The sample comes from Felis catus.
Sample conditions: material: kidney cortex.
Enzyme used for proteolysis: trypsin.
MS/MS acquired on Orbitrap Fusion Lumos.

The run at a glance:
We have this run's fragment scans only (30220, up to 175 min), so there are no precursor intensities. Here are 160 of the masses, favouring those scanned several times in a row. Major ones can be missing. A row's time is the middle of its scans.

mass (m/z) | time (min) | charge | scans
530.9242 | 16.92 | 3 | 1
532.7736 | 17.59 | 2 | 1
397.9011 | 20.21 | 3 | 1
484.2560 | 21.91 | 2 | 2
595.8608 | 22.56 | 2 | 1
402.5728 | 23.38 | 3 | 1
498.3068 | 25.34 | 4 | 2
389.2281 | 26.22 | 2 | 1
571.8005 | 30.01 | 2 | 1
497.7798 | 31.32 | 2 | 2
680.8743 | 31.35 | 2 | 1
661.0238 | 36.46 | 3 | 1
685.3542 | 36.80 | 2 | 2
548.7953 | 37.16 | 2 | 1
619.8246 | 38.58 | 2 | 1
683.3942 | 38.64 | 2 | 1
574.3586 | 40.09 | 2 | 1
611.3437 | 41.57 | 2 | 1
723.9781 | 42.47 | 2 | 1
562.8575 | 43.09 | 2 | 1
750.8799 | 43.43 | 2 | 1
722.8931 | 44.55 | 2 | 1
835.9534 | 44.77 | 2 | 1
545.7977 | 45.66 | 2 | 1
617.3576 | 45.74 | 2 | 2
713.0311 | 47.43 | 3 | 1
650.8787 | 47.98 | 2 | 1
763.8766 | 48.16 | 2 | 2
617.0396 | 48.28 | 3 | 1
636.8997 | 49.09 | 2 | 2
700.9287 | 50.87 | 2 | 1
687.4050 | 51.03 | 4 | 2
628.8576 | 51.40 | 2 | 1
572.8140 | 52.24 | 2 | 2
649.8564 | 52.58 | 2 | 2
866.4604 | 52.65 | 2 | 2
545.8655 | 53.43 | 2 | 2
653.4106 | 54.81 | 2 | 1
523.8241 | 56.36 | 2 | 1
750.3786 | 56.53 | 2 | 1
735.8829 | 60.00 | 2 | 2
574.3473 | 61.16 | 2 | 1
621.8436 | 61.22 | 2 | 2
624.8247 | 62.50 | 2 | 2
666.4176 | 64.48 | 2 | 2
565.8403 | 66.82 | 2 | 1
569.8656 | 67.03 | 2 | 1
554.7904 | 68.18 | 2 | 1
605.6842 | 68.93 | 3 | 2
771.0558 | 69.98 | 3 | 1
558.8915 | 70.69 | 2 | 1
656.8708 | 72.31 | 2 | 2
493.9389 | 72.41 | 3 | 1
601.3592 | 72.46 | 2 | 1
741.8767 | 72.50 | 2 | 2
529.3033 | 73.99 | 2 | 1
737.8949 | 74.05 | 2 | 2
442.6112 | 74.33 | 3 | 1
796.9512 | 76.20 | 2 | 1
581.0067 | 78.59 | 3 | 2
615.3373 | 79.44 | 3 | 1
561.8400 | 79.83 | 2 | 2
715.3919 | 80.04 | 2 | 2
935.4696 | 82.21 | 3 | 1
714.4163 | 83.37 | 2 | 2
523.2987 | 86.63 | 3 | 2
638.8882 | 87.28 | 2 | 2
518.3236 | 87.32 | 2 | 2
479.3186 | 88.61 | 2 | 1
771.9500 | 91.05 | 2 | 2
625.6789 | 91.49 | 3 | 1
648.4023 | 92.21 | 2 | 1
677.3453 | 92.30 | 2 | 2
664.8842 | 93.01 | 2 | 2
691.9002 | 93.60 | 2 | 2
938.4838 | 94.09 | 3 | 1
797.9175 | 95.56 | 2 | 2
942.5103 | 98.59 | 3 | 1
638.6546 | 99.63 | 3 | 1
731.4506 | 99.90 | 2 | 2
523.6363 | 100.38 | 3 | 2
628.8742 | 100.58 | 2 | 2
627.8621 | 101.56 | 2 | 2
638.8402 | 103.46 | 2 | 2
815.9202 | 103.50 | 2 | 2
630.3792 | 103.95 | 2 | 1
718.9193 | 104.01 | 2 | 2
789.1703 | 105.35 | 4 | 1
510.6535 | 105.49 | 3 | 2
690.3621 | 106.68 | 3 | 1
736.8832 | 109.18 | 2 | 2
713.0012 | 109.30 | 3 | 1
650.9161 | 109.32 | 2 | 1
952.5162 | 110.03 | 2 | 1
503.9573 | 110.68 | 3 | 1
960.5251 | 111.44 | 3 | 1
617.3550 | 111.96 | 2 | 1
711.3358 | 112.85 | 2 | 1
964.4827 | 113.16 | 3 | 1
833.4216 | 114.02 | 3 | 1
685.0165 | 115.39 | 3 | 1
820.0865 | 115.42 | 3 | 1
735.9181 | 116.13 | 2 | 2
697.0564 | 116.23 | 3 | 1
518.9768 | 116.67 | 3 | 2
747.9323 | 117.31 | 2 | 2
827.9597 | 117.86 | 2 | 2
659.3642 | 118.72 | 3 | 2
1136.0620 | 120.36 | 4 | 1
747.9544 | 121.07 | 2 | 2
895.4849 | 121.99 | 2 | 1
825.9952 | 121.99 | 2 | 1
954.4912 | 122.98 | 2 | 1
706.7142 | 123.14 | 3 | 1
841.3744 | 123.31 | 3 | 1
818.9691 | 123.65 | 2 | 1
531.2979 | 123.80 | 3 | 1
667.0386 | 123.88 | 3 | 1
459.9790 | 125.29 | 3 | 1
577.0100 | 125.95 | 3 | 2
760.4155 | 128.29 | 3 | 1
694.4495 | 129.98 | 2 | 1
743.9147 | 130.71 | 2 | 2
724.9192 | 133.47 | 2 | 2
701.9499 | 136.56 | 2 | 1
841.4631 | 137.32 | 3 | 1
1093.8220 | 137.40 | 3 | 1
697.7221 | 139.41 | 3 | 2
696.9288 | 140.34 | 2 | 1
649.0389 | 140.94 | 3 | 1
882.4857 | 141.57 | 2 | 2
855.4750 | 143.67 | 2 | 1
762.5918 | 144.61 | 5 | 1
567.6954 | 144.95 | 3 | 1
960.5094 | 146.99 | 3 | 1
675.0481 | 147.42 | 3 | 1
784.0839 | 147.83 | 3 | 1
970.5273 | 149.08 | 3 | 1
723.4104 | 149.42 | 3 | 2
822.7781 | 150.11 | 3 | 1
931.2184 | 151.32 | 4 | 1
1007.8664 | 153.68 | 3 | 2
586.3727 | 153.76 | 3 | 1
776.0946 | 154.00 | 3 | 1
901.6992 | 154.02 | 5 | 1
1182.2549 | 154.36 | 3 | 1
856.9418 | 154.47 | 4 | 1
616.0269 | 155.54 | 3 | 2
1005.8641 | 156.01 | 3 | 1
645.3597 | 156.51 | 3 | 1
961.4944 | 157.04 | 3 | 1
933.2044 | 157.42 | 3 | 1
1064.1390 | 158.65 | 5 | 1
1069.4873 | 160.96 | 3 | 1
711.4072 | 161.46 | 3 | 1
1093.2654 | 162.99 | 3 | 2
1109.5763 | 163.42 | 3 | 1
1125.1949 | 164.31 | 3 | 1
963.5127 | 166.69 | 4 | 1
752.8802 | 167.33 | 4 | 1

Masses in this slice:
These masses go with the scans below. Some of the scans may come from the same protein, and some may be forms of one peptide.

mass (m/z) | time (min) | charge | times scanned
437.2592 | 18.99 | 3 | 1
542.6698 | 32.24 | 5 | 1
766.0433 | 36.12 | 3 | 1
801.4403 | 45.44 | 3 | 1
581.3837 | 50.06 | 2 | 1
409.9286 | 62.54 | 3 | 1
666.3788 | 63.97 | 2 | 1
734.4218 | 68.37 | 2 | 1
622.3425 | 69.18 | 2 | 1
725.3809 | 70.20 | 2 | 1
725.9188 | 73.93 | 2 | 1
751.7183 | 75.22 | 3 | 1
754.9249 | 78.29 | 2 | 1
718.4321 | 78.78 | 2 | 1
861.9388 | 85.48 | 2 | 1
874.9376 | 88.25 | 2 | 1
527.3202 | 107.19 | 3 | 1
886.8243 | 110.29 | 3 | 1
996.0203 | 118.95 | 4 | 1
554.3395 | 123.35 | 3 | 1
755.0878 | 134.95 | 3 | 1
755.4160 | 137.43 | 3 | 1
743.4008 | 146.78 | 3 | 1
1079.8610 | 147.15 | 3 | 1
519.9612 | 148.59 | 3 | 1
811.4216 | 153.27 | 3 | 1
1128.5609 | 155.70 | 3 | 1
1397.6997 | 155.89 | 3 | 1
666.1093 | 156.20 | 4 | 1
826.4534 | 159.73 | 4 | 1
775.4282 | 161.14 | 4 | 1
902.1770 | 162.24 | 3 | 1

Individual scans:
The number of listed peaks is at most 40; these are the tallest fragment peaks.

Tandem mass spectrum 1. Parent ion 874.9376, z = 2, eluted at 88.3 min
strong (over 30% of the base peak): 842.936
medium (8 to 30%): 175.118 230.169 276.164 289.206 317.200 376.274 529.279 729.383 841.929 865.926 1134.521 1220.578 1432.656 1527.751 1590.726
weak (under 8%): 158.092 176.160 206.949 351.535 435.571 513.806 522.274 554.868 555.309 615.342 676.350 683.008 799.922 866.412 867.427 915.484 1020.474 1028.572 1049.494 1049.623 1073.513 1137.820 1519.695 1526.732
Peptide: (+229.16)-SPDFTNENPLETR
Confidence in the match: 0.99
From: Sodium/potassium-transporting ATPase subunit alpha (ATP1A1, A0ABI8A2Q4)
Peak identities: y1 at 175.12; y2 at 276.16; y5 at 615.34; y6 at 729.38; y9 at 1073.51; y10 at 1220.58; y12 at 1432.66; b1 at 317.20; b3 at 529.28; b4 at 676.35; b7 at 1020.47; b8 at 1134.52; y1-NH3 at 158.09; a1 at 289.21; precursor-H2O++ at 865.93; precursor-NH3++ at 866.41; whole tag at 230.17

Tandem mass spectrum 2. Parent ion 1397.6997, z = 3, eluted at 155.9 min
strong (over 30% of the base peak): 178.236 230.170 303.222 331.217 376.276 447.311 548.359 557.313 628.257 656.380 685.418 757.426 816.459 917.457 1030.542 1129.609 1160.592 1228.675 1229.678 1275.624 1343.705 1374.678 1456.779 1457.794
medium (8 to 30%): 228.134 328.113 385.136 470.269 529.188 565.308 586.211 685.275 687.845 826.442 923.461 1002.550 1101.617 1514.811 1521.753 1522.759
Peptide: (+229.16)-TPEVTC(+57.02)LVVDLGPDDSDVQITWFVDNTEMHTAK(+229.16)
Confidence in the match: 0.60
Alternative assignments: (+229.16)-TPEVTC(+57.02)LVVDLGPDDSNVQITWFVDNTEMHTAK(+229.16) selected as M+1 (0.40)
From: a variant or close relative of Ig-like domain-containing protein (A0ABI7Y1J8), if the peptide is right
Peak identities, assuming the first: y1 at 376.28; y2 at 447.31; y3 at 548.36; y4 at 685.42; y5 at 816.46; y8 at 1160.59; y9 at 1275.62; y10 at 1374.68; y10++ at 687.85; y11 at 1521.75; b1 at 331.22; b3 at 557.31; b4 at 656.38; b5 at 757.43; b6 at 917.46; b7 at 1030.54; b8 at 1129.61; b9 at 1228.68; b10 at 1343.71; b11 at 1456.78; a1 at 303.22; a7 at 1002.55; a8 at 1101.62; internal-VQ at 228.13; internal-PDD at 328.11; internal-GPDD at 385.14; whole tag at 230.17; b9 13C at 1229.68; b11 13C at 1457.79; y11 13C at 1522.76

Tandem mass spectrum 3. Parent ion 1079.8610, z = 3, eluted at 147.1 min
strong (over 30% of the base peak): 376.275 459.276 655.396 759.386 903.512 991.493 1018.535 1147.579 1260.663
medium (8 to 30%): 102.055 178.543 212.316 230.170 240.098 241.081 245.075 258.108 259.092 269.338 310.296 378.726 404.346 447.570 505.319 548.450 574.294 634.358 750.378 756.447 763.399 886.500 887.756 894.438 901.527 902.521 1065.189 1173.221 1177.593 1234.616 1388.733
Peptide: (+229.16)-TQPVTFDEIQEVEEEGVSPMEEEK(+229.16)
Confidence in the match: 0.99
From: Uncharacterized protein C11orf96 homolog (C0HME0)
Peak identities: y1 at 376.28; y2 at 505.32; y3 at 634.36; y4 at 763.40; y5 at 894.44; y6 at 991.49; y8 at 1177.59; y9 at 1234.62; b2 at 459.28; b4 at 655.40; b5 at 756.45; b6 at 903.51; b7 at 1018.54; b8 at 1147.58; b9 at 1260.66; b10 at 1388.73; internal-QE-H2O at 240.10; internal-EE-H2O at 241.08; internal-DE at 245.08; internal-QE at 258.11; internal-EE at 259.09; immonium E at 102.06; whole tag at 230.17

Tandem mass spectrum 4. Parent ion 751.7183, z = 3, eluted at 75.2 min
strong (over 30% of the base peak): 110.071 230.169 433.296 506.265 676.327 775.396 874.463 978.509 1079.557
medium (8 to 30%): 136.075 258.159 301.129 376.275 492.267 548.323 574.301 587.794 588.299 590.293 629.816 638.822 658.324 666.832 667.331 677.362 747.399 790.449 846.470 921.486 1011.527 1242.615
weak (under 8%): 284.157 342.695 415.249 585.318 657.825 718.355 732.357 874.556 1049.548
Peptide: not identified

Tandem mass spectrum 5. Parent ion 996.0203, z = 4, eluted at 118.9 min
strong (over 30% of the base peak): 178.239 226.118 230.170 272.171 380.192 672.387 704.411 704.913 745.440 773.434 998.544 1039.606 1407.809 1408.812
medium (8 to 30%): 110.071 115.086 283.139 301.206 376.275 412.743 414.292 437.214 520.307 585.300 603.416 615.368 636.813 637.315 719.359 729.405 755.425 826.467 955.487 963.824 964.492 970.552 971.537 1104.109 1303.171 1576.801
Peptide: (+229.16)-ALGGSGTPQPGPQGPEDAGEEAVLEPASLPK(+229.16)PSEPR
Confidence in the match: 0.90
From: IF rod domain-containing protein (NES, A0ABI7WPZ5)
Peak identities: y2 at 272.17; y5 at 585.30; y7 at 1039.61; y7++ at 520.31; y11 at 1407.81; y11++ at 704.41; b1 at 301.21; b2 at 414.29; b5 at 615.37; b6 at 672.39; b7 at 773.43; b9 at 998.54; b7-H2O at 755.43; a7 at 745.44; a9 at 970.55; internal-PQ at 226.12; internal-QPG at 283.14; internal-PQPG at 380.19; internal-PGPQG at 437.21; whole tag at 230.17; y11++ 13C at 704.91; y11 13C at 1408.81

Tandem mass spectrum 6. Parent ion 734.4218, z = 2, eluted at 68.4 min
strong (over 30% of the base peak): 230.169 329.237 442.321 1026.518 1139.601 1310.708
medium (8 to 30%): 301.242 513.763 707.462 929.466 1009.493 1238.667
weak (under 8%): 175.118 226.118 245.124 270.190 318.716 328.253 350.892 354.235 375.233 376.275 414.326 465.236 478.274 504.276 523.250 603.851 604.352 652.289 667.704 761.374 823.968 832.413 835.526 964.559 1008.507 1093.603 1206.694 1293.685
Peptide: (+229.16)-VLPPAQEELSR
Confidence in the match: 0.99
From: a variant or close relative of Ig-like domain-containing protein (A0ABI7Y1J8)
Peak identities: y1 at 175.12; y3 at 375.23; y4 at 504.28; y6 at 761.37; y7 at 832.41; y8 at 929.47; y8++ at 465.24; y9 at 1026.52; y9++ at 513.76; y10 at 1139.60; b1 at 329.24; b2 at 442.32; b5 at 707.46; b6 at 835.53; b7 at 964.56; b8 at 1093.60; b9 at 1206.69; y2-NH3 at 245.12; y9-H2O at 1008.51; y9-NH3 at 1009.49; a1 at 301.24; a2 at 414.33; internal-PPAQE at 523.25; internal-PPAQEE at 652.29; whole tag at 230.17

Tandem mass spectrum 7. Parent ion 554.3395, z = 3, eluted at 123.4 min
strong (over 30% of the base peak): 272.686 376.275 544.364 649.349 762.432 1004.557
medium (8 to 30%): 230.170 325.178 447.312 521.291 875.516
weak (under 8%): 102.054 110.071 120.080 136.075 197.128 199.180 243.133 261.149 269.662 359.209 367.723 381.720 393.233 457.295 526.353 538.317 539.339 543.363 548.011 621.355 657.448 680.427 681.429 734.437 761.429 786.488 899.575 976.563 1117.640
Peptide: none found

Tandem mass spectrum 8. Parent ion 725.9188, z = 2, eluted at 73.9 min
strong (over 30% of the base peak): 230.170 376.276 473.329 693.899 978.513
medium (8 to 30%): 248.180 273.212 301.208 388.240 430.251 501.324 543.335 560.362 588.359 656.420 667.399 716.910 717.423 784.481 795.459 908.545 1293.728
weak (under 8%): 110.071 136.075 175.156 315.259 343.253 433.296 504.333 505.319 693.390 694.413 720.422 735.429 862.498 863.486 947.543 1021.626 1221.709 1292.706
Peptide: (+229.16)-ASLSFQDPK(+229.16)
Confidence in the match: 0.99
From: IF rod domain-containing protein (NES, A0ABI7WPZ5)
Peak identities: y1 at 376.28; y2 at 473.33; b1 at 301.21; b2 at 388.24; b3 at 501.32; b4 at 588.36; b5 at 735.43; b6 at 863.49; b7 at 978.51; a1 at 273.21; a4 at 560.36; precursor-H2O++ at 716.91; whole tag at 230.17
Further peaks fit a co-eluting peptide: (+229.16)-AELIQYQK(+229.16), charge 2, m/z 725.94; its peaks: b2 at 430.25; y2 at 504.33; b3 at 543.34; b4 at 656.42; y3 at 667.40; b5 at 784.48; y4 at 795.46; y5 at 908.55; b6 at 947.54; y6 at 1021.63

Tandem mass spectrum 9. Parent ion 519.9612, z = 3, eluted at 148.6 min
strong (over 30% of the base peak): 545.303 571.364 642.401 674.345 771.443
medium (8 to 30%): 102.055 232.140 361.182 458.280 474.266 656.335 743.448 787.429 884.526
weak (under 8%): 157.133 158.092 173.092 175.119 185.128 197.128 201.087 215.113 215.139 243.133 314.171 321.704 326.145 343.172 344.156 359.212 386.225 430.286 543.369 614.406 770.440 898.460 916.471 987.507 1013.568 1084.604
Peptide: (+229.16)-EVLAELEALEGR
Confidence in the match: 0.99
From: phosphoenolpyruvate carboxykinase (GTP) (PCK2, A0ABI7ZXR9)
Peak identities: y1 at 175.12; y2 at 232.14; y3 at 361.18; y4 at 474.27; y5 at 545.30; y6 at 674.35; y7 at 787.43; y8 at 916.47; y9 at 987.51; b1 at 359.21; b2 at 458.28; b3 at 571.36; b4 at 642.40; b5 at 771.44; b6 at 884.53; b7 at 1013.57; b8 at 1084.60; y1-NH3 at 158.09; y2-NH3 at 215.11; y3-H2O at 343.17; y3-NH3 at 344.16; y6-H2O at 656.34; y8-H2O at 898.46; a2 at 430.29; a3 at 543.37; a4 at 614.41; a5 at 743.45; internal-LA-CO at 157.13; internal-AE-CO at 173.09; internal-LA at 185.13; internal-AE at 201.09; internal-EL-CO at 215.14; internal-EL at 243.13; internal-LAE at 314.17; immonium E at 102.06

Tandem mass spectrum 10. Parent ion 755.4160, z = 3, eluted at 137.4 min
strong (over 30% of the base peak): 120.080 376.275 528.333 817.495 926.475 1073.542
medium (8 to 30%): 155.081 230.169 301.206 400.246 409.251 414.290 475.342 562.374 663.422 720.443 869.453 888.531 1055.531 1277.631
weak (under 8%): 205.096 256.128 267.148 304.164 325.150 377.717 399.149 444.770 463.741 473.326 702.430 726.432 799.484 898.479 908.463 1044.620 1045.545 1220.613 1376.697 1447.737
Peptide: (+229.16)-AINPEN(+0.98)GFFGVAPGTSVK(+229.16)
Confidence in the match: 0.99
From: Phosphoenolpyruvate carboxykinase, cytosolic [GTP] (PCK1, A0ABI7WKA3)
Peak identities: y1 at 376.28; y2 at 475.34; y3 at 562.37; y4 at 663.42; y5 at 720.44; y6 at 817.50; y6++ at 409.25; y7 at 888.53; y7++ at 444.77; y9 at 1044.62; b1 at 301.21; b2 at 414.29; b3 at 528.33; b6 at 869.45; b7 at 926.48; b8 at 1073.54; b9 at 1220.61; b10 at 1277.63; b11 at 1376.70; b12 at 1447.74; y5-H2O at 702.43; y6-H2O at 799.48; y6-H2O++ at 400.25; b7-H2O at 908.46; b8-H2O at 1055.53; a7 at 898.48; a8 at 1045.55; internal-PG at 155.08; internal-GF at 205.10; internal-PGT at 256.13; internal-FGV at 304.16; internal-PEN(+0.98)G at 399.15; immonium F at 120.08; whole tag at 230.17

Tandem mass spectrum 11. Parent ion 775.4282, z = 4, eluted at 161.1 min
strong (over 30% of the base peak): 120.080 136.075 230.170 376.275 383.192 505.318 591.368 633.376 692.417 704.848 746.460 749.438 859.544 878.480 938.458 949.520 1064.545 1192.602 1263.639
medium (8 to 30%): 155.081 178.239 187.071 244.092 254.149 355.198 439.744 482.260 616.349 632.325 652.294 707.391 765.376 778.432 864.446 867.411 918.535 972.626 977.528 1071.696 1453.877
Peptide: (+229.16)-ITFTGEADQAPGVEPGDIVLLLQEK(+229.16)
Confidence in the match: 0.99
From: DnaJ heat shock protein family (Hsp40) member A2 (DNAJA2, A0ABI7W6J3)
Peak identities: y1 at 376.28; y2 at 505.32; y3 at 633.38; y4 at 746.46; y5 at 859.54; y6 at 972.63; y7 at 1071.70; y11 at 1453.88; y15++ at 918.54; b3 at 591.37; b4 at 692.42; b5 at 749.44; b6 at 878.48; b7 at 949.52; b8 at 1064.55; b9 at 1192.60; b10 at 1263.64; y3-NH3 at 616.35; internal-PG at 155.08; internal-GE at 187.07; internal-DQ at 244.09; internal-PGV at 254.15; internal-PGVE at 383.19; internal-PGDIV at 482.26; immonium F at 120.08; whole tag at 230.17

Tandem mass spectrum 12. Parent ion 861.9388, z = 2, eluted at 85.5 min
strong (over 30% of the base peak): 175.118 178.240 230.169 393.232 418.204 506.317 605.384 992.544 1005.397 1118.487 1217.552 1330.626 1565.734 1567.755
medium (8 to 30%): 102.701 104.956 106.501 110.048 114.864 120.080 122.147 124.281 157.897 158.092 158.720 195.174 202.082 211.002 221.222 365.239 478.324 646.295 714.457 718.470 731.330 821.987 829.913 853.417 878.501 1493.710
Peptide: (+229.16)-YLVIC(+57.02)NPSEQDR
Confidence in the match: 0.99
From: Alpha-mannosidase (MAN2A1, A0ABI7Y408)
Peak identities: y1 at 175.12; y3 at 418.20; y6 at 731.33; y8 at 1005.40; y9 at 1118.49; y10 at 1217.55; y11 at 1330.63; b1 at 393.23; b2 at 506.32; b3 at 605.38; b4 at 718.47; b5 at 878.50; b6 at 992.54; y1-NH3 at 158.09; a1 at 365.24; a2 at 478.32; precursor-NH3++ at 853.42; whole tag at 230.17

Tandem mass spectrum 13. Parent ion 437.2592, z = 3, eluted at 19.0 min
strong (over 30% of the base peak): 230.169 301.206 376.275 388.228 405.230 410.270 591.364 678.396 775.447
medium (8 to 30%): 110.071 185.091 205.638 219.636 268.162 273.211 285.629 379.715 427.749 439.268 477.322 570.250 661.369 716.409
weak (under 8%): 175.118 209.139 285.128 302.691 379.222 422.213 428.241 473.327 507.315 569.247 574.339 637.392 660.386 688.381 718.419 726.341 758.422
Peptide: (+229.16)-AHPPSNTK(+229.16)
Confidence in the match: 0.99
From: Ig-like domain-containing protein (A0ABI7Y1J8)
Peak identities: y1 at 376.28; y2 at 477.32; y3 at 591.36; y4 at 678.40; y5 at 775.45; y5++ at 388.23; b1 at 301.21; b2++ at 219.64; b3++ at 268.16; y3-NH3 at 574.34; y4-H2O at 660.39; y4-NH3 at 661.37; y5-NH3 at 758.42; y5-H2O++ at 379.22; y5-NH3++ at 379.72; y6-H2O++ at 427.75; y6-NH3++ at 428.24; a1 at 273.21; a2 at 410.27; internal-PS at 185.09; immonium H at 110.07; whole tag at 230.17

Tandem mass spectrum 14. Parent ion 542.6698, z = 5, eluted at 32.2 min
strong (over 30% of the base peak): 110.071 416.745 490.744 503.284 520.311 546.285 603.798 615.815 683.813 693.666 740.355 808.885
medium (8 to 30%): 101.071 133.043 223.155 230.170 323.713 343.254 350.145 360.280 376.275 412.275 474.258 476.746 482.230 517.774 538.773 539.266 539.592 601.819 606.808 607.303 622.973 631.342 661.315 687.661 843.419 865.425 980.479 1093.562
Peptide: (+229.16)-LC(+57.02)QPDHIHIC(+57.02)DGSDGENRK(+229.16)
Confidence in the match: 0.99
From: Phosphoenolpyruvate carboxykinase, cytosolic [GTP] (PCK1, A0ABI7WKA3)
Peak identities: y1 at 376.28; y3++ at 323.71; y5++ at 416.75; y6++ at 474.26; y7++ at 517.77; y8++ at 546.29; y9++ at 603.80; y10++ at 683.81; y11++ at 740.36; y12++ at 808.89; y12+++ at 539.59; y13++ at 865.43; y14+++ at 622.97; y15+++ at 661.32; y16+++ at 693.67; b1 at 343.25; b2 at 503.28; b3 at 631.34; b5 at 843.42; b6 at 980.48; b6++ at 490.74; b7 at 1093.56; b8++ at 615.82; b6-NH3++ at 482.23; b7-NH3++ at 538.77; b8-H2O++ at 606.81; b8-NH3++ at 607.30; precursor-NH3^5 at 539.27; internal-PDH at 350.15; immonium Q at 101.07; immonium H at 110.07; immonium C(cam) at 133.04; whole tag at 230.17

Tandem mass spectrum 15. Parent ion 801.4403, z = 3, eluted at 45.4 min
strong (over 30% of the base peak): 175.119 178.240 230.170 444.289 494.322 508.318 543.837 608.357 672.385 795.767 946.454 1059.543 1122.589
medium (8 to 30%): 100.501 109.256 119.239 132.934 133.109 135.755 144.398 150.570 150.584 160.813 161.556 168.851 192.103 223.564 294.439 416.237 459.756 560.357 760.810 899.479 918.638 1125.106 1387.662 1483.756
Peptide: (+229.16)-K(+229.16)ATQQAEQLNNELATER
Confidence in the match: 0.90
From: Myosin heavy chain 11 (MYH11, A0ABI7XLU1)
Peak identities: y1 at 175.12; y8 at 946.45; y9 at 1059.54; b4++ at 444.29; b5++ at 508.32; b6++ at 543.84; b7++ at 608.36; b8++ at 672.39; precursor-NH3+++ at 795.77; whole tag at 230.17

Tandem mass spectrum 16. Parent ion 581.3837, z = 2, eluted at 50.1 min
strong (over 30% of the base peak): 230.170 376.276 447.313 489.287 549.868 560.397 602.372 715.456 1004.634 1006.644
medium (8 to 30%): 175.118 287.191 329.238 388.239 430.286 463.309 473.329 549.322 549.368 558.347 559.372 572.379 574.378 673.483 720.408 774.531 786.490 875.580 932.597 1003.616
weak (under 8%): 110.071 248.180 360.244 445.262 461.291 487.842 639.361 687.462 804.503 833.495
Peptide: (+229.16)-GTTILAK(+229.16)
Confidence in the match: 0.99
From: Vesicle-associated membrane protein 7 (VAMP7, A0ABI7VRH0)
Peak identities: y1 at 376.28; y2 at 447.31; y3 at 560.40; y4 at 673.48; y5 at 774.53; y6 at 875.58; b1 at 287.19; b2 at 388.24; b3 at 489.29; b4 at 602.37; b5 at 715.46; b6 at 786.49; y2-NH3 at 430.29; a2 at 360.24; a3 at 461.29; a4 at 574.38; a5 at 687.46; precursor-H2O++ at 572.38; whole tag at 230.17

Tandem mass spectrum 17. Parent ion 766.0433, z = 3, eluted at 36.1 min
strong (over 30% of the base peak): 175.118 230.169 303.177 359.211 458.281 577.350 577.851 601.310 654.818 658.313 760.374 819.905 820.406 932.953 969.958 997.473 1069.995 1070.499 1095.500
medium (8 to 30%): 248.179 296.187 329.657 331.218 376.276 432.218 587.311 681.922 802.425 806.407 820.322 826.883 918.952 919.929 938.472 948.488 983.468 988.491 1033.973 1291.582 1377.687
Peptide: (+229.16)-EVWSAGEGRPGGPEPEEQR
Confidence in the match: 0.99
From: IF rod domain-containing protein (NES, A0ABI7WPZ5)
Peak identities: y1 at 175.12; y2 at 303.18; y3 at 432.22; y5 at 658.31; y5++ at 329.66; y10 at 1095.50; y12++ at 654.82; y16++ at 826.88; y17++ at 919.93; b1 at 359.21; b2 at 458.28; b5 at 802.43; b7 at 988.49; b9++ at 601.31; b14++ at 819.91; b16++ at 932.95; b17++ at 997.47; a1 at 331.22; whole tag at 230.17; b14++ 13C at 820.41

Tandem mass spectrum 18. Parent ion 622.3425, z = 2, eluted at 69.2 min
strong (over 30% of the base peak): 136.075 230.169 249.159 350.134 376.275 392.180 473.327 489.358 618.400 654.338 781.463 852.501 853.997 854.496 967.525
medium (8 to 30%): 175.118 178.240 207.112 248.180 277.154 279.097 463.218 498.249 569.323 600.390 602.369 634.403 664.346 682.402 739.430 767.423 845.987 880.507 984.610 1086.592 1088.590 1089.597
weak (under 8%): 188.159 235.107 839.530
Peptide: LYDAYELK(+229.16)
Confidence in the match: 0.99
From: Annexin (ANXA5, A0ABI7XV86)
Peak identities: y1 at 376.28; y2 at 489.36; y3 at 618.40; y4 at 781.46; y5 at 852.50; y6 at 967.53; b2 at 277.15; b3 at 392.18; b4 at 463.22; y3-H2O at 600.39; a2 at 249.16; internal-AY-CO at 207.11; internal-AY at 235.11; internal-YD at 279.10; internal-YDA at 350.13; immonium Y at 136.08; whole tag at 230.17

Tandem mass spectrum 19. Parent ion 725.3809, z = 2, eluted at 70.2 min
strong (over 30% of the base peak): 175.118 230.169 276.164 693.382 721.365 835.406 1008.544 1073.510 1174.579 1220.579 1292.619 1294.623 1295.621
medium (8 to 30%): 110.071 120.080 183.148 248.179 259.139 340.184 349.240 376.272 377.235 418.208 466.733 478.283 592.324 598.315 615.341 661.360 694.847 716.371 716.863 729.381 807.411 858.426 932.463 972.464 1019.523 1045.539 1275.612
Against scan 1, the neutral mass is about 299.11 Da lighter. Recurring here: scan 1's y1, y2, y5, y6 and y9. Moved by the same mass: that scan's b4 to 377.24 (b1 here), b7 to 721.37 (b4 here), b8 to 835.41 (b5 here).
Peptide: (+229.16)-FTNENPLETR
Confidence in the match: 0.99
From: Sodium/potassium-transporting ATPase subunit alpha (ATP1A1, A0ABI8A2Q4)
Peak identities: y1 at 175.12; y2 at 276.16; y5 at 615.34; y6 at 729.38; y7 at 858.43; y8 at 972.46; y9 at 1073.51; b1 at 377.24; b2 at 478.28; b3 at 592.32; b4 at 721.37; b5 at 835.41; b6 at 932.46; b7 at 1045.54; b8 at 1174.58; y2-NH3 at 259.14; y5-NH3 at 598.32; a1 at 349.24; a5 at 807.41; precursor-H2O++ at 716.37; precursor-NH3++ at 716.86; internal-PLE at 340.18; immonium F at 120.08; whole tag at 230.17

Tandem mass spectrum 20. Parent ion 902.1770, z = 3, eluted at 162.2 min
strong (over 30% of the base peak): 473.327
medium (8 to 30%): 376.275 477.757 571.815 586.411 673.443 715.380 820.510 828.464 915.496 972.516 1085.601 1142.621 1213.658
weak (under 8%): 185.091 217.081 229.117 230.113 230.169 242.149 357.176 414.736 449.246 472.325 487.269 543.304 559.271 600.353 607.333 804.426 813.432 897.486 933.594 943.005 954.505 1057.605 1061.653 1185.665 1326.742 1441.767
Peptide: (+229.16)-EGALDLSGLGAIDTTQLFSLPK(+229.16)
Confidence in the match: 0.99
From: phosphoenolpyruvate carboxykinase (GTP) (PCK2, A0ABI7ZXR9)
Peak identities: y1 at 376.28; y2 at 473.33; y3 at 586.41; y4 at 673.44; y5 at 820.51; y6 at 933.59; y7 at 1061.65; b3 at 487.27; b4 at 600.35; b5 at 715.38; b6 at 828.46; b7 at 915.50; b8 at 972.52; b9 at 1085.60; b10 at 1142.62; b11 at 1213.66; b12 at 1326.74; b13 at 1441.77; b7-H2O at 897.49; b8-H2O at 954.51; a9 at 1057.61; a11 at 1185.67; internal-DT at 217.08; internal-LD at 229.12; internal-TQ at 230.11; internal-QL at 242.15; internal-GALD at 357.18; whole tag at 230.17

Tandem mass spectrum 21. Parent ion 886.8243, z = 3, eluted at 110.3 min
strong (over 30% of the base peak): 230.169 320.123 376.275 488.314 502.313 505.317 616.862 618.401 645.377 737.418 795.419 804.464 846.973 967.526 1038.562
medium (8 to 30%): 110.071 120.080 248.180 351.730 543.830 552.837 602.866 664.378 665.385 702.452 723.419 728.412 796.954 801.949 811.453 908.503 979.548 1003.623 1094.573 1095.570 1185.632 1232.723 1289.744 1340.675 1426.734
Peptide: (+229.16)-K(+229.16)DTSITQGPSFAYGELEK(+229.16)
Confidence in the match: 0.99
From: Myosin heavy chain 11 (MYH11, A0ABI7XLU1)
Peak identities: y1 at 376.28; y2 at 505.32; y3 at 618.40; y5 at 804.46; y6 at 967.53; y7 at 1038.56; y8 at 1185.63; y11 at 1426.73; b2 at 702.45; b2++ at 351.73; b5 at 1003.62; b5++ at 502.31; b6++ at 552.84; b7 at 1232.72; b7++ at 616.86; b8 at 1289.74; b8++ at 645.38; b10++ at 737.42; b6-H2O++ at 543.83; b10-H2O++ at 728.41; b11-H2O++ at 801.95; immonium F at 120.08; whole tag at 230.17

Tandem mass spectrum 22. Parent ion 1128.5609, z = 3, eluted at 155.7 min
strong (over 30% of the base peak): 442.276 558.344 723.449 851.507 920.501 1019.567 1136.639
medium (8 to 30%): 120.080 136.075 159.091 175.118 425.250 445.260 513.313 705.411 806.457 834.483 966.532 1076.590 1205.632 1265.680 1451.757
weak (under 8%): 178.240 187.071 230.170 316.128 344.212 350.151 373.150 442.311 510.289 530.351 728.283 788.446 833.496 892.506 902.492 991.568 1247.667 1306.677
Peptide: (+229.16)-NTIFTNVGETSDGGFYWEGIDQPLAPGIR
Confidence in the match: 0.99
From: Phosphoenolpyruvate carboxykinase, cytosolic [GTP] (PCK1, A0ABI7WKA3)
Peak identities: y1 at 175.12; y4 at 442.28; y5 at 513.31; y7 at 723.45; y8 at 851.51; y9 at 966.53; y11 at 1136.64; y12 at 1265.68; y13 at 1451.76; b1 at 344.21; b2 at 445.26; b3 at 558.34; b4 at 705.41; b5 at 806.46; b6 at 920.50; b7 at 1019.57; b8 at 1076.59; b9 at 1205.63; b10 at 1306.68; y4-NH3 at 425.25; y8-NH3 at 834.48; y12-H2O at 1247.67; b5-H2O at 788.45; b6-H2O at 902.49; a3 at 530.35; a6 at 892.51; a7 at 991.57; internal-GE at 187.07; internal-WE at 316.13; internal-YW at 350.15; internal-WEG at 373.15; immonium F at 120.08; immonium Y at 136.08; immonium W at 159.09; whole tag at 230.17

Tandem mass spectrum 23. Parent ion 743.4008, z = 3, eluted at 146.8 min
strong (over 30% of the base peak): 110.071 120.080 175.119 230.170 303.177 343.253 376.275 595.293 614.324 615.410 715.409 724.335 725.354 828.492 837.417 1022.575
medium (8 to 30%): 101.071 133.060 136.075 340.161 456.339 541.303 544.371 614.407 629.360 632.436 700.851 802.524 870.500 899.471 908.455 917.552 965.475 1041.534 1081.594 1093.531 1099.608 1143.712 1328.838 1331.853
Peptide: (+229.16)-SYDEIAGQLGHLEAVLQR
Confidence in the match: 0.99
From: Protein PML (PML, A0ABI7YLR5)
Peak identities: y1 at 175.12; y2 at 303.18; y6 at 715.41; y7 at 828.49; y9 at 1022.58; b3 at 595.29; b4 at 724.34; b5 at 837.42; b6 at 908.46; b7 at 965.48; b8 at 1093.53; b11++ at 700.85; immonium Q at 101.07; immonium H at 110.07; immonium Y at 136.08; whole tag at 230.17

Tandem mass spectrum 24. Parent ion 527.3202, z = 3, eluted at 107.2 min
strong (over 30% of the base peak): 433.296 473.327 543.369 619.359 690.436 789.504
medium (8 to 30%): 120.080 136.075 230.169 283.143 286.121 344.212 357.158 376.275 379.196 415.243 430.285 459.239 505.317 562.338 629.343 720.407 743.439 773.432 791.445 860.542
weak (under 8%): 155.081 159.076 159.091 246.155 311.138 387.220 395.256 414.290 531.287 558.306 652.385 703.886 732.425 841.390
Peptide: (+229.16)-TVIFVATGEGK(+229.16)
Confidence in the match: 0.99
From: 6-phosphogluconolactonase (PGLS, A0ABI8AAY0)
Peak identities: y1 at 376.28; y2 at 433.30; y3 at 562.34; y4 at 619.36; y5 at 720.41; y6 at 791.45; b2 at 430.29; b3 at 543.37; b4 at 690.44; b5 at 789.50; b6 at 860.54; y6-H2O at 773.43; y6-H2O++ at 387.22; internal-TG at 159.08; immonium F at 120.08; whole tag at 230.17

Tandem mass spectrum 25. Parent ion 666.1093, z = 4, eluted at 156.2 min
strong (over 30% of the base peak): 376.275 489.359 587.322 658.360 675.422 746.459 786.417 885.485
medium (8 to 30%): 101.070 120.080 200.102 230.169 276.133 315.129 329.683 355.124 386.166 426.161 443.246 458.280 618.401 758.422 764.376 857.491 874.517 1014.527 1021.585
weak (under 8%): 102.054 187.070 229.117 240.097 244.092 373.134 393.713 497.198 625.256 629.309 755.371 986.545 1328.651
Peptide: (+229.16)-IDEAQVEQDAQALFQAGELK(+229.16)
Confidence in the match: 0.99
From: Annexin (ANXA5, A0ABI7XV86)
Peak identities: y1 at 376.28; y2 at 489.36; y3 at 618.40; y4 at 675.42; y5 at 746.46; y6 at 874.52; y7 at 1021.59; b2 at 458.28; b3 at 587.32; b4 at 658.36; b5 at 786.42; b6 at 885.49; b7 at 1014.53; b10 at 1328.65; y6-NH3 at 857.49; a5 at 758.42; internal-DA at 187.07; internal-AQ at 200.10; internal-VE at 229.12; internal-QD at 244.09; internal-FQ at 276.13; internal-QDA at 315.13; internal-EQD-H2O at 355.12; internal-EQD at 373.13; internal-DAQA at 386.17; immonium Q at 101.07; immonium E at 102.05; immonium F at 120.08; whole tag at 230.17

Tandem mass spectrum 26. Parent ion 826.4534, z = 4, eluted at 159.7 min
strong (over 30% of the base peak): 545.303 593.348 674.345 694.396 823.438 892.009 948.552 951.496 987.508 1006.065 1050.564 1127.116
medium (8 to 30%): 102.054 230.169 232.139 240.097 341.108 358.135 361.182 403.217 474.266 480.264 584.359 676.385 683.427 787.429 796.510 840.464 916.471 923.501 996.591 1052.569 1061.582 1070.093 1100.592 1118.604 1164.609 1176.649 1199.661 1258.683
Against scan 9, this peptide measures about 1744.92 Da heavier. Shared peaks include scan 9's y2, y3, y4, y5, y6, y7, y8 and y9.
Peptide: (+229.16)-SYLTEQVNQDLPK(+229.16)EVLAELEALEGR
Confidence in the match: 0.99
From: phosphoenolpyruvate carboxykinase (GTP) (PCK2, A0ABI7ZXR9)
Peak identities: y2 at 232.14; y3 at 361.18; y4 at 474.27; y5 at 545.30; y6 at 674.35; y7 at 787.43; y8 at 916.47; y9 at 987.51; y10 at 1100.59; y11 at 1199.66; y14++ at 892.01; y15++ at 948.55; y16++ at 1006.07; y17++ at 1070.09; y18++ at 1127.12; y19++ at 1176.65; b2 at 480.26; b3 at 593.35; b4 at 694.40; b5 at 823.44; b6 at 951.50; b7 at 1050.56; b8 at 1164.61; b14++ at 1052.57; b18++ at 1258.68; y17-NH3++ at 1061.58; y18-NH3++ at 1118.60; b4-H2O at 676.39; a6 at 923.50; internal-NQD at 358.14; internal-PK(+229.16)E at 584.36; internal-DLPK(+229.16) at 683.43; internal-PK(+229.16)EVL at 796.51; immonium E at 102.05; whole tag at 230.17

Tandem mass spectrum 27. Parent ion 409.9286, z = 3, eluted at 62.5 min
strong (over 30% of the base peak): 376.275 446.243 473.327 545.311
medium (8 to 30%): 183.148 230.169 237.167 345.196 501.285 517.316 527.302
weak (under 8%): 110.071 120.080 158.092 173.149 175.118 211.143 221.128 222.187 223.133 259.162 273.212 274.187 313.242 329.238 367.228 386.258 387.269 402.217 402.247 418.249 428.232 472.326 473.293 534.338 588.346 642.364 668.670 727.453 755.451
Peptide: (+229.16)-DTVPIPK(+229.16)
Confidence in the match: 0.98
From: Phosphoenolpyruvate carboxykinase, cytosolic [GTP] (PCK1, A0ABI7WKA3)
Peak identities: y1 at 376.28; y2 at 473.33; y2++ at 237.17; b1 at 345.20; b2 at 446.24; b3 at 545.31; b4 at 642.36; b5 at 755.45; b2-H2O at 428.23; b3-H2O at 527.30; a2 at 418.25; a3 at 517.32; a5 at 727.45; internal-PI-CO at 183.15; internal-PI at 211.14; whole tag at 230.17

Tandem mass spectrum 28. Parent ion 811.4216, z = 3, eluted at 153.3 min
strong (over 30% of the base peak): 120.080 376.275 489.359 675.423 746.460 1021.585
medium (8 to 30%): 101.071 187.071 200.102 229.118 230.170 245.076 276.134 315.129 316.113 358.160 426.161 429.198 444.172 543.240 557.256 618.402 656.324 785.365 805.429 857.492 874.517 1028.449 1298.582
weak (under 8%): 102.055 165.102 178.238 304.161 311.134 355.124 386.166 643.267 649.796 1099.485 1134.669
Against scan 25, this peptide measures about 229.17 Da lighter. Recurring here: scan 25's y1, y2, y3, y4, y5, y6 and y7. Moved by the same mass: scan 25's b2 to 229.12, b3 to 358.16, b4 to 429.20, b5 to 557.26, b6 to 656.32.
Peptide: IDEAQVEQDAQALFQAGELK(+229.16)
Confidence in the match: 0.99
From: Annexin (ANXA5, A0ABI7XV86)
Peak identities: y1 at 376.28; y2 at 489.36; y3 at 618.40; y4 at 675.42; y5 at 746.46; y6 at 874.52; y7 at 1021.59; y8 at 1134.67; b2 at 229.12; b3 at 358.16; b4 at 429.20; b5 at 557.26; b6 at 656.32; b7 at 785.37; b9 at 1028.45; b10 at 1099.49; b12 at 1298.58; y6-NH3 at 857.49; internal-DA at 187.07; internal-AQ at 200.10; internal-DE at 245.08; internal-FQ at 276.13; internal-QDA at 315.13; internal-DEA at 316.11; internal-DAQA at 386.17; internal-DEAQ at 444.17; immonium Q at 101.07; immonium E at 102.06; immonium F at 120.08; whole tag at 230.17

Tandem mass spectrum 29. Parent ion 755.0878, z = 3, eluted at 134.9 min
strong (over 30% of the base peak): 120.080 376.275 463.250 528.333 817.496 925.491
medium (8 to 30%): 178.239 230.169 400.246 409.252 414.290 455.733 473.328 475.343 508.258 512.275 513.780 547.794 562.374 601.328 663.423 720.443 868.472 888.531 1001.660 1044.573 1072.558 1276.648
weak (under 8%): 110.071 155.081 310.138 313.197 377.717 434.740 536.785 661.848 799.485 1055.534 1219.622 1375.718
Compared with scan 10, the neutral mass is about 0.98 Da lighter. Shared peaks include scan 10's y1, y2, y3, y4, y5, y6, y6++ and y7. Shifted by that mass: that scan's b6 to 868.47, b7 to 925.49, b8 to 1072.56, b9 to 1219.62, b10 to 1276.65.
Peptide: (+229.16)-AINPENGFFGVAPGTSVK(+229.16)
Confidence in the match: 0.99
From: Phosphoenolpyruvate carboxykinase, cytosolic [GTP] (PCK1, A0ABI7WKA3)
Peak identities: y1 at 376.28; y2 at 475.34; y3 at 562.37; y4 at 663.42; y5 at 720.44; y6 at 817.50; y6++ at 409.25; y7 at 888.53; b2 at 414.29; b3 at 528.33; b6 at 868.47; b7 at 925.49; b8 at 1072.56; b9 at 1219.62; b10 at 1276.65; b11 at 1375.72; y6-H2O at 799.49; y6-H2O++ at 400.25; b8-NH3 at 1055.53; internal-PG at 155.08; immonium F at 120.08; whole tag at 230.17

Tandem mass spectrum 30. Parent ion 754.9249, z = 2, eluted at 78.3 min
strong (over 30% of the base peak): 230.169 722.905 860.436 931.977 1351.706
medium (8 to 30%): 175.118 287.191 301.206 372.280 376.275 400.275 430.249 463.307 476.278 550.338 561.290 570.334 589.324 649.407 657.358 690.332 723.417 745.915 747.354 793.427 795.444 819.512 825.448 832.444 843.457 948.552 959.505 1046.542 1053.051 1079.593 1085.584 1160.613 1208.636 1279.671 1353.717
Peptide: (+229.16)-AEMEGLVSSK(+229.16)
Confidence in the match: 0.99
From: Myosin heavy chain 11 (MYH11, A0ABI7XLU1)
Peak identities: y1 at 376.28; y2 at 463.31; y3 at 550.34; y4 at 649.41; y6 at 819.51; y7 at 948.55; y8 at 1079.59; y9 at 1208.64; b1 at 301.21; b2 at 430.25; b3 at 561.29; b4 at 690.33; b5 at 747.35; b6 at 860.44; b7 at 959.51; b8 at 1046.54; a6 at 832.44; precursor-H2O++ at 745.92; whole tag at 230.17

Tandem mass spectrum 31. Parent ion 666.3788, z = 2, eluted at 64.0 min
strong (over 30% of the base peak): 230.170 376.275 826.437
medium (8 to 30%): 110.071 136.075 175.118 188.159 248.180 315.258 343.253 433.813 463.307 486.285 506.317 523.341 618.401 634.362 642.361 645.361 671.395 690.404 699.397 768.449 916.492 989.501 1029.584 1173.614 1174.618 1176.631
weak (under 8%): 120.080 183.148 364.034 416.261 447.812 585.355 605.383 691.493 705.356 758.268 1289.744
Peptide: (+229.16)-IYPSPELQR
Confidence in the match: 0.99
From: KIAA1210 (PCLO, A0ABI7VVA1)
Peak identities: y1 at 175.12; y3 at 416.26; y5 at 642.36; y7 at 826.44; y8 at 989.50; b1 at 343.25; b2 at 506.32; b4 at 690.40; b6 at 916.49; b7 at 1029.58; b3-H2O at 585.36; a1 at 315.26; immonium Y at 136.08; whole tag at 230.17

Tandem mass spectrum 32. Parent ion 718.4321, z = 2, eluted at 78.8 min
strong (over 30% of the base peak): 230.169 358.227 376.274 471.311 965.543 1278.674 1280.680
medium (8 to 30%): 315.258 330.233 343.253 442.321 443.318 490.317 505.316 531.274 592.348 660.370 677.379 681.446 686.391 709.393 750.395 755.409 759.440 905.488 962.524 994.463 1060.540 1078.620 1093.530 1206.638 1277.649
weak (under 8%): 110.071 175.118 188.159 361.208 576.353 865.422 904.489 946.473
Peptide: (+229.16)-QLPIYSEK(+229.16)
Confidence in the match: 0.99
From: Myosin heavy chain 11 (MYH11, A0ABI7XLU1)
Peak identities: y1 at 376.27; y2 at 505.32; y3 at 592.35; y4 at 755.41; y6 at 965.54; y7 at 1078.62; b1 at 358.23; b2 at 471.31; b4 at 681.45; a1 at 330.23; a2 at 443.32; whole tag at 230.17
Further peaks fit a co-eluting peptide: (+229.16)-LVEDMENK(+229.16), charge 2, m/z 718.40; its peaks: b2 at 442.32; y2 at 490.32; b4 at 686.39; y4 at 750.40; y5 at 865.42; b6 at 946.47; y6 at 994.46; y7 at 1093.53

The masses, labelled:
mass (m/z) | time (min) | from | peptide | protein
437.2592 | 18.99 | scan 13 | (+229.16)-AHPPSNTK(+229.16) | Ig-like domain-containing protein (A0ABI7Y1J8)
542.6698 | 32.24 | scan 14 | (+229.16)-LC(+57.02)QPDHIHIC(+57.02)DGSDGENRK(+229.16) | PCK1
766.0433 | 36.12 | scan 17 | (+229.16)-EVWSAGEGRPGGPEPEEQR | NES
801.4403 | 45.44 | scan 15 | (+229.16)-K(+229.16)ATQQAEQLNNELATER | MYH11
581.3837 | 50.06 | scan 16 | (+229.16)-GTTILAK(+229.16) | VAMP7
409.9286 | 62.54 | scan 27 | (+229.16)-DTVPIPK(+229.16) | PCK1
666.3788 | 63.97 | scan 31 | (+229.16)-IYPSPELQR | PCLO
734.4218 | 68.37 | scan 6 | (+229.16)-VLPPAQEELSR | a variant or close relative of Ig-like domain-containing protein (A0ABI7Y1J8)
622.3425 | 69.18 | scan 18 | LYDAYELK(+229.16) | ANXA5
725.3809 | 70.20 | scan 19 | (+229.16)-FTNENPLETR | ATP1A1
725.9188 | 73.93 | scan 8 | (+229.16)-ASLSFQDPK(+229.16) | NES
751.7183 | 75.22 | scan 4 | unknown | -
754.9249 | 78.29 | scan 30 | (+229.16)-AEMEGLVSSK(+229.16) | MYH11
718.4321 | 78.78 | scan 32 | (+229.16)-QLPIYSEK(+229.16) | MYH11
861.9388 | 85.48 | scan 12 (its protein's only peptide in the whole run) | (+229.16)-YLVIC(+57.02)NPSEQDR | MAN2A1 (rests on one peptide)
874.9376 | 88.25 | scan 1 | (+229.16)-SPDFTNENPLETR | ATP1A1
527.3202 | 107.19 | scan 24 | (+229.16)-TVIFVATGEGK(+229.16) | PGLS
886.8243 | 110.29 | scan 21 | (+229.16)-K(+229.16)DTSITQGPSFAYGELEK(+229.16) | MYH11
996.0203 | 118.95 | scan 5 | (+229.16)-ALGGSGTPQPGPQGPEDAGEEAVLEPASLPK(+229.16)PSEPR | NES
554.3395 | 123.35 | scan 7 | unknown | -
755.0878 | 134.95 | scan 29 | (+229.16)-AINPENGFFGVAPGTSVK(+229.16) | PCK1
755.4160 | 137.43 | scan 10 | (+229.16)-AINPEN(+0.98)GFFGVAPGTSVK(+229.16) | PCK1
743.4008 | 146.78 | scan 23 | (+229.16)-SYDEIAGQLGHLEAVLQR | PML
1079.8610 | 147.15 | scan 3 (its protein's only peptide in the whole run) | (+229.16)-TQPVTFDEIQEVEEEGVSPMEEEK(+229.16) | Uncharacterized protein C11orf96 homolog (C0HME0) (rests on one peptide)
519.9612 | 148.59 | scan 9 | (+229.16)-EVLAELEALEGR | PCK2
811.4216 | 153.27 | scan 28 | IDEAQVEQDAQALFQAGELK(+229.16) | ANXA5
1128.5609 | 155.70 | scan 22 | (+229.16)-NTIFTNVGETSDGGFYWEGIDQPLAPGIR | PCK1
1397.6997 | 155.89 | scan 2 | (+229.16)-TPEVTC(+57.02)LVVDLGPDDSDVQITWFVDNTEMHTAK(+229.16) (uncertain) | a variant or close relative of Ig-like domain-containing protein (A0ABI7Y1J8), if the peptide is right
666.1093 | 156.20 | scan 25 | (+229.16)-IDEAQVEQDAQALFQAGELK(+229.16) | ANXA5
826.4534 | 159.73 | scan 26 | (+229.16)-SYLTEQVNQDLPK(+229.16)EVLAELEALEGR | PCK2
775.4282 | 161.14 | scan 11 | (+229.16)-ITFTGEADQAPGVEPGDIVLLLQEK(+229.16) | DNAJA2
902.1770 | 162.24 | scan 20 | (+229.16)-EGALDLSGLGAIDTTQLFSLPK(+229.16) | PCK2

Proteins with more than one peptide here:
- Scans 1 and 19: 2 peptides of Sodium/potassium-transporting ATPase subunit alpha (ATP1A1, A0ABI8A2Q4). These scans cover residues 258-270 of its 1075 residues.
- Scans 5, 8 and 17: 3 peptides of IF rod domain-containing protein (NES, A0ABI7WPZ5). These scans cover residues 321-329, 1016-1034 and 1188-1223 of its 1628 residues.
- Scans 6 and 13: 2 peptides of Ig-like domain-containing protein (A0ABI7Y1J8) or of its close relatives. Scan 2 may belong here too.
- Scans 9, 20 and 26: 3 peptides of phosphoenolpyruvate carboxykinase (GTP) (PCK2, A0ABI7ZXR9). These scans cover residues 579-600 and 612-636 of its 640 residues.
- Scans 10, 14, 22, 27 and 29: 4 peptides of Phosphoenolpyruvate carboxykinase, cytosolic [GTP] (PCK1, A0ABI7WKA3). These scans cover residues 37-55, 101-107, 325-342 and 354-382 of its 622 residues.
- Scans 15, 21, 30 and 32: 4 peptides of Myosin heavy chain 11 (MYH11, A0ABI7XLU1). These scans cover residues 130-137, 206-223, 1518-1527 and 1768-1784 of its 1979 residues.
- Scans 18, 25 and 28: 2 peptides of Annexin (ANXA5, A0ABI7XV86). These scans cover residues 92-99 and 169-188 of its 323 residues.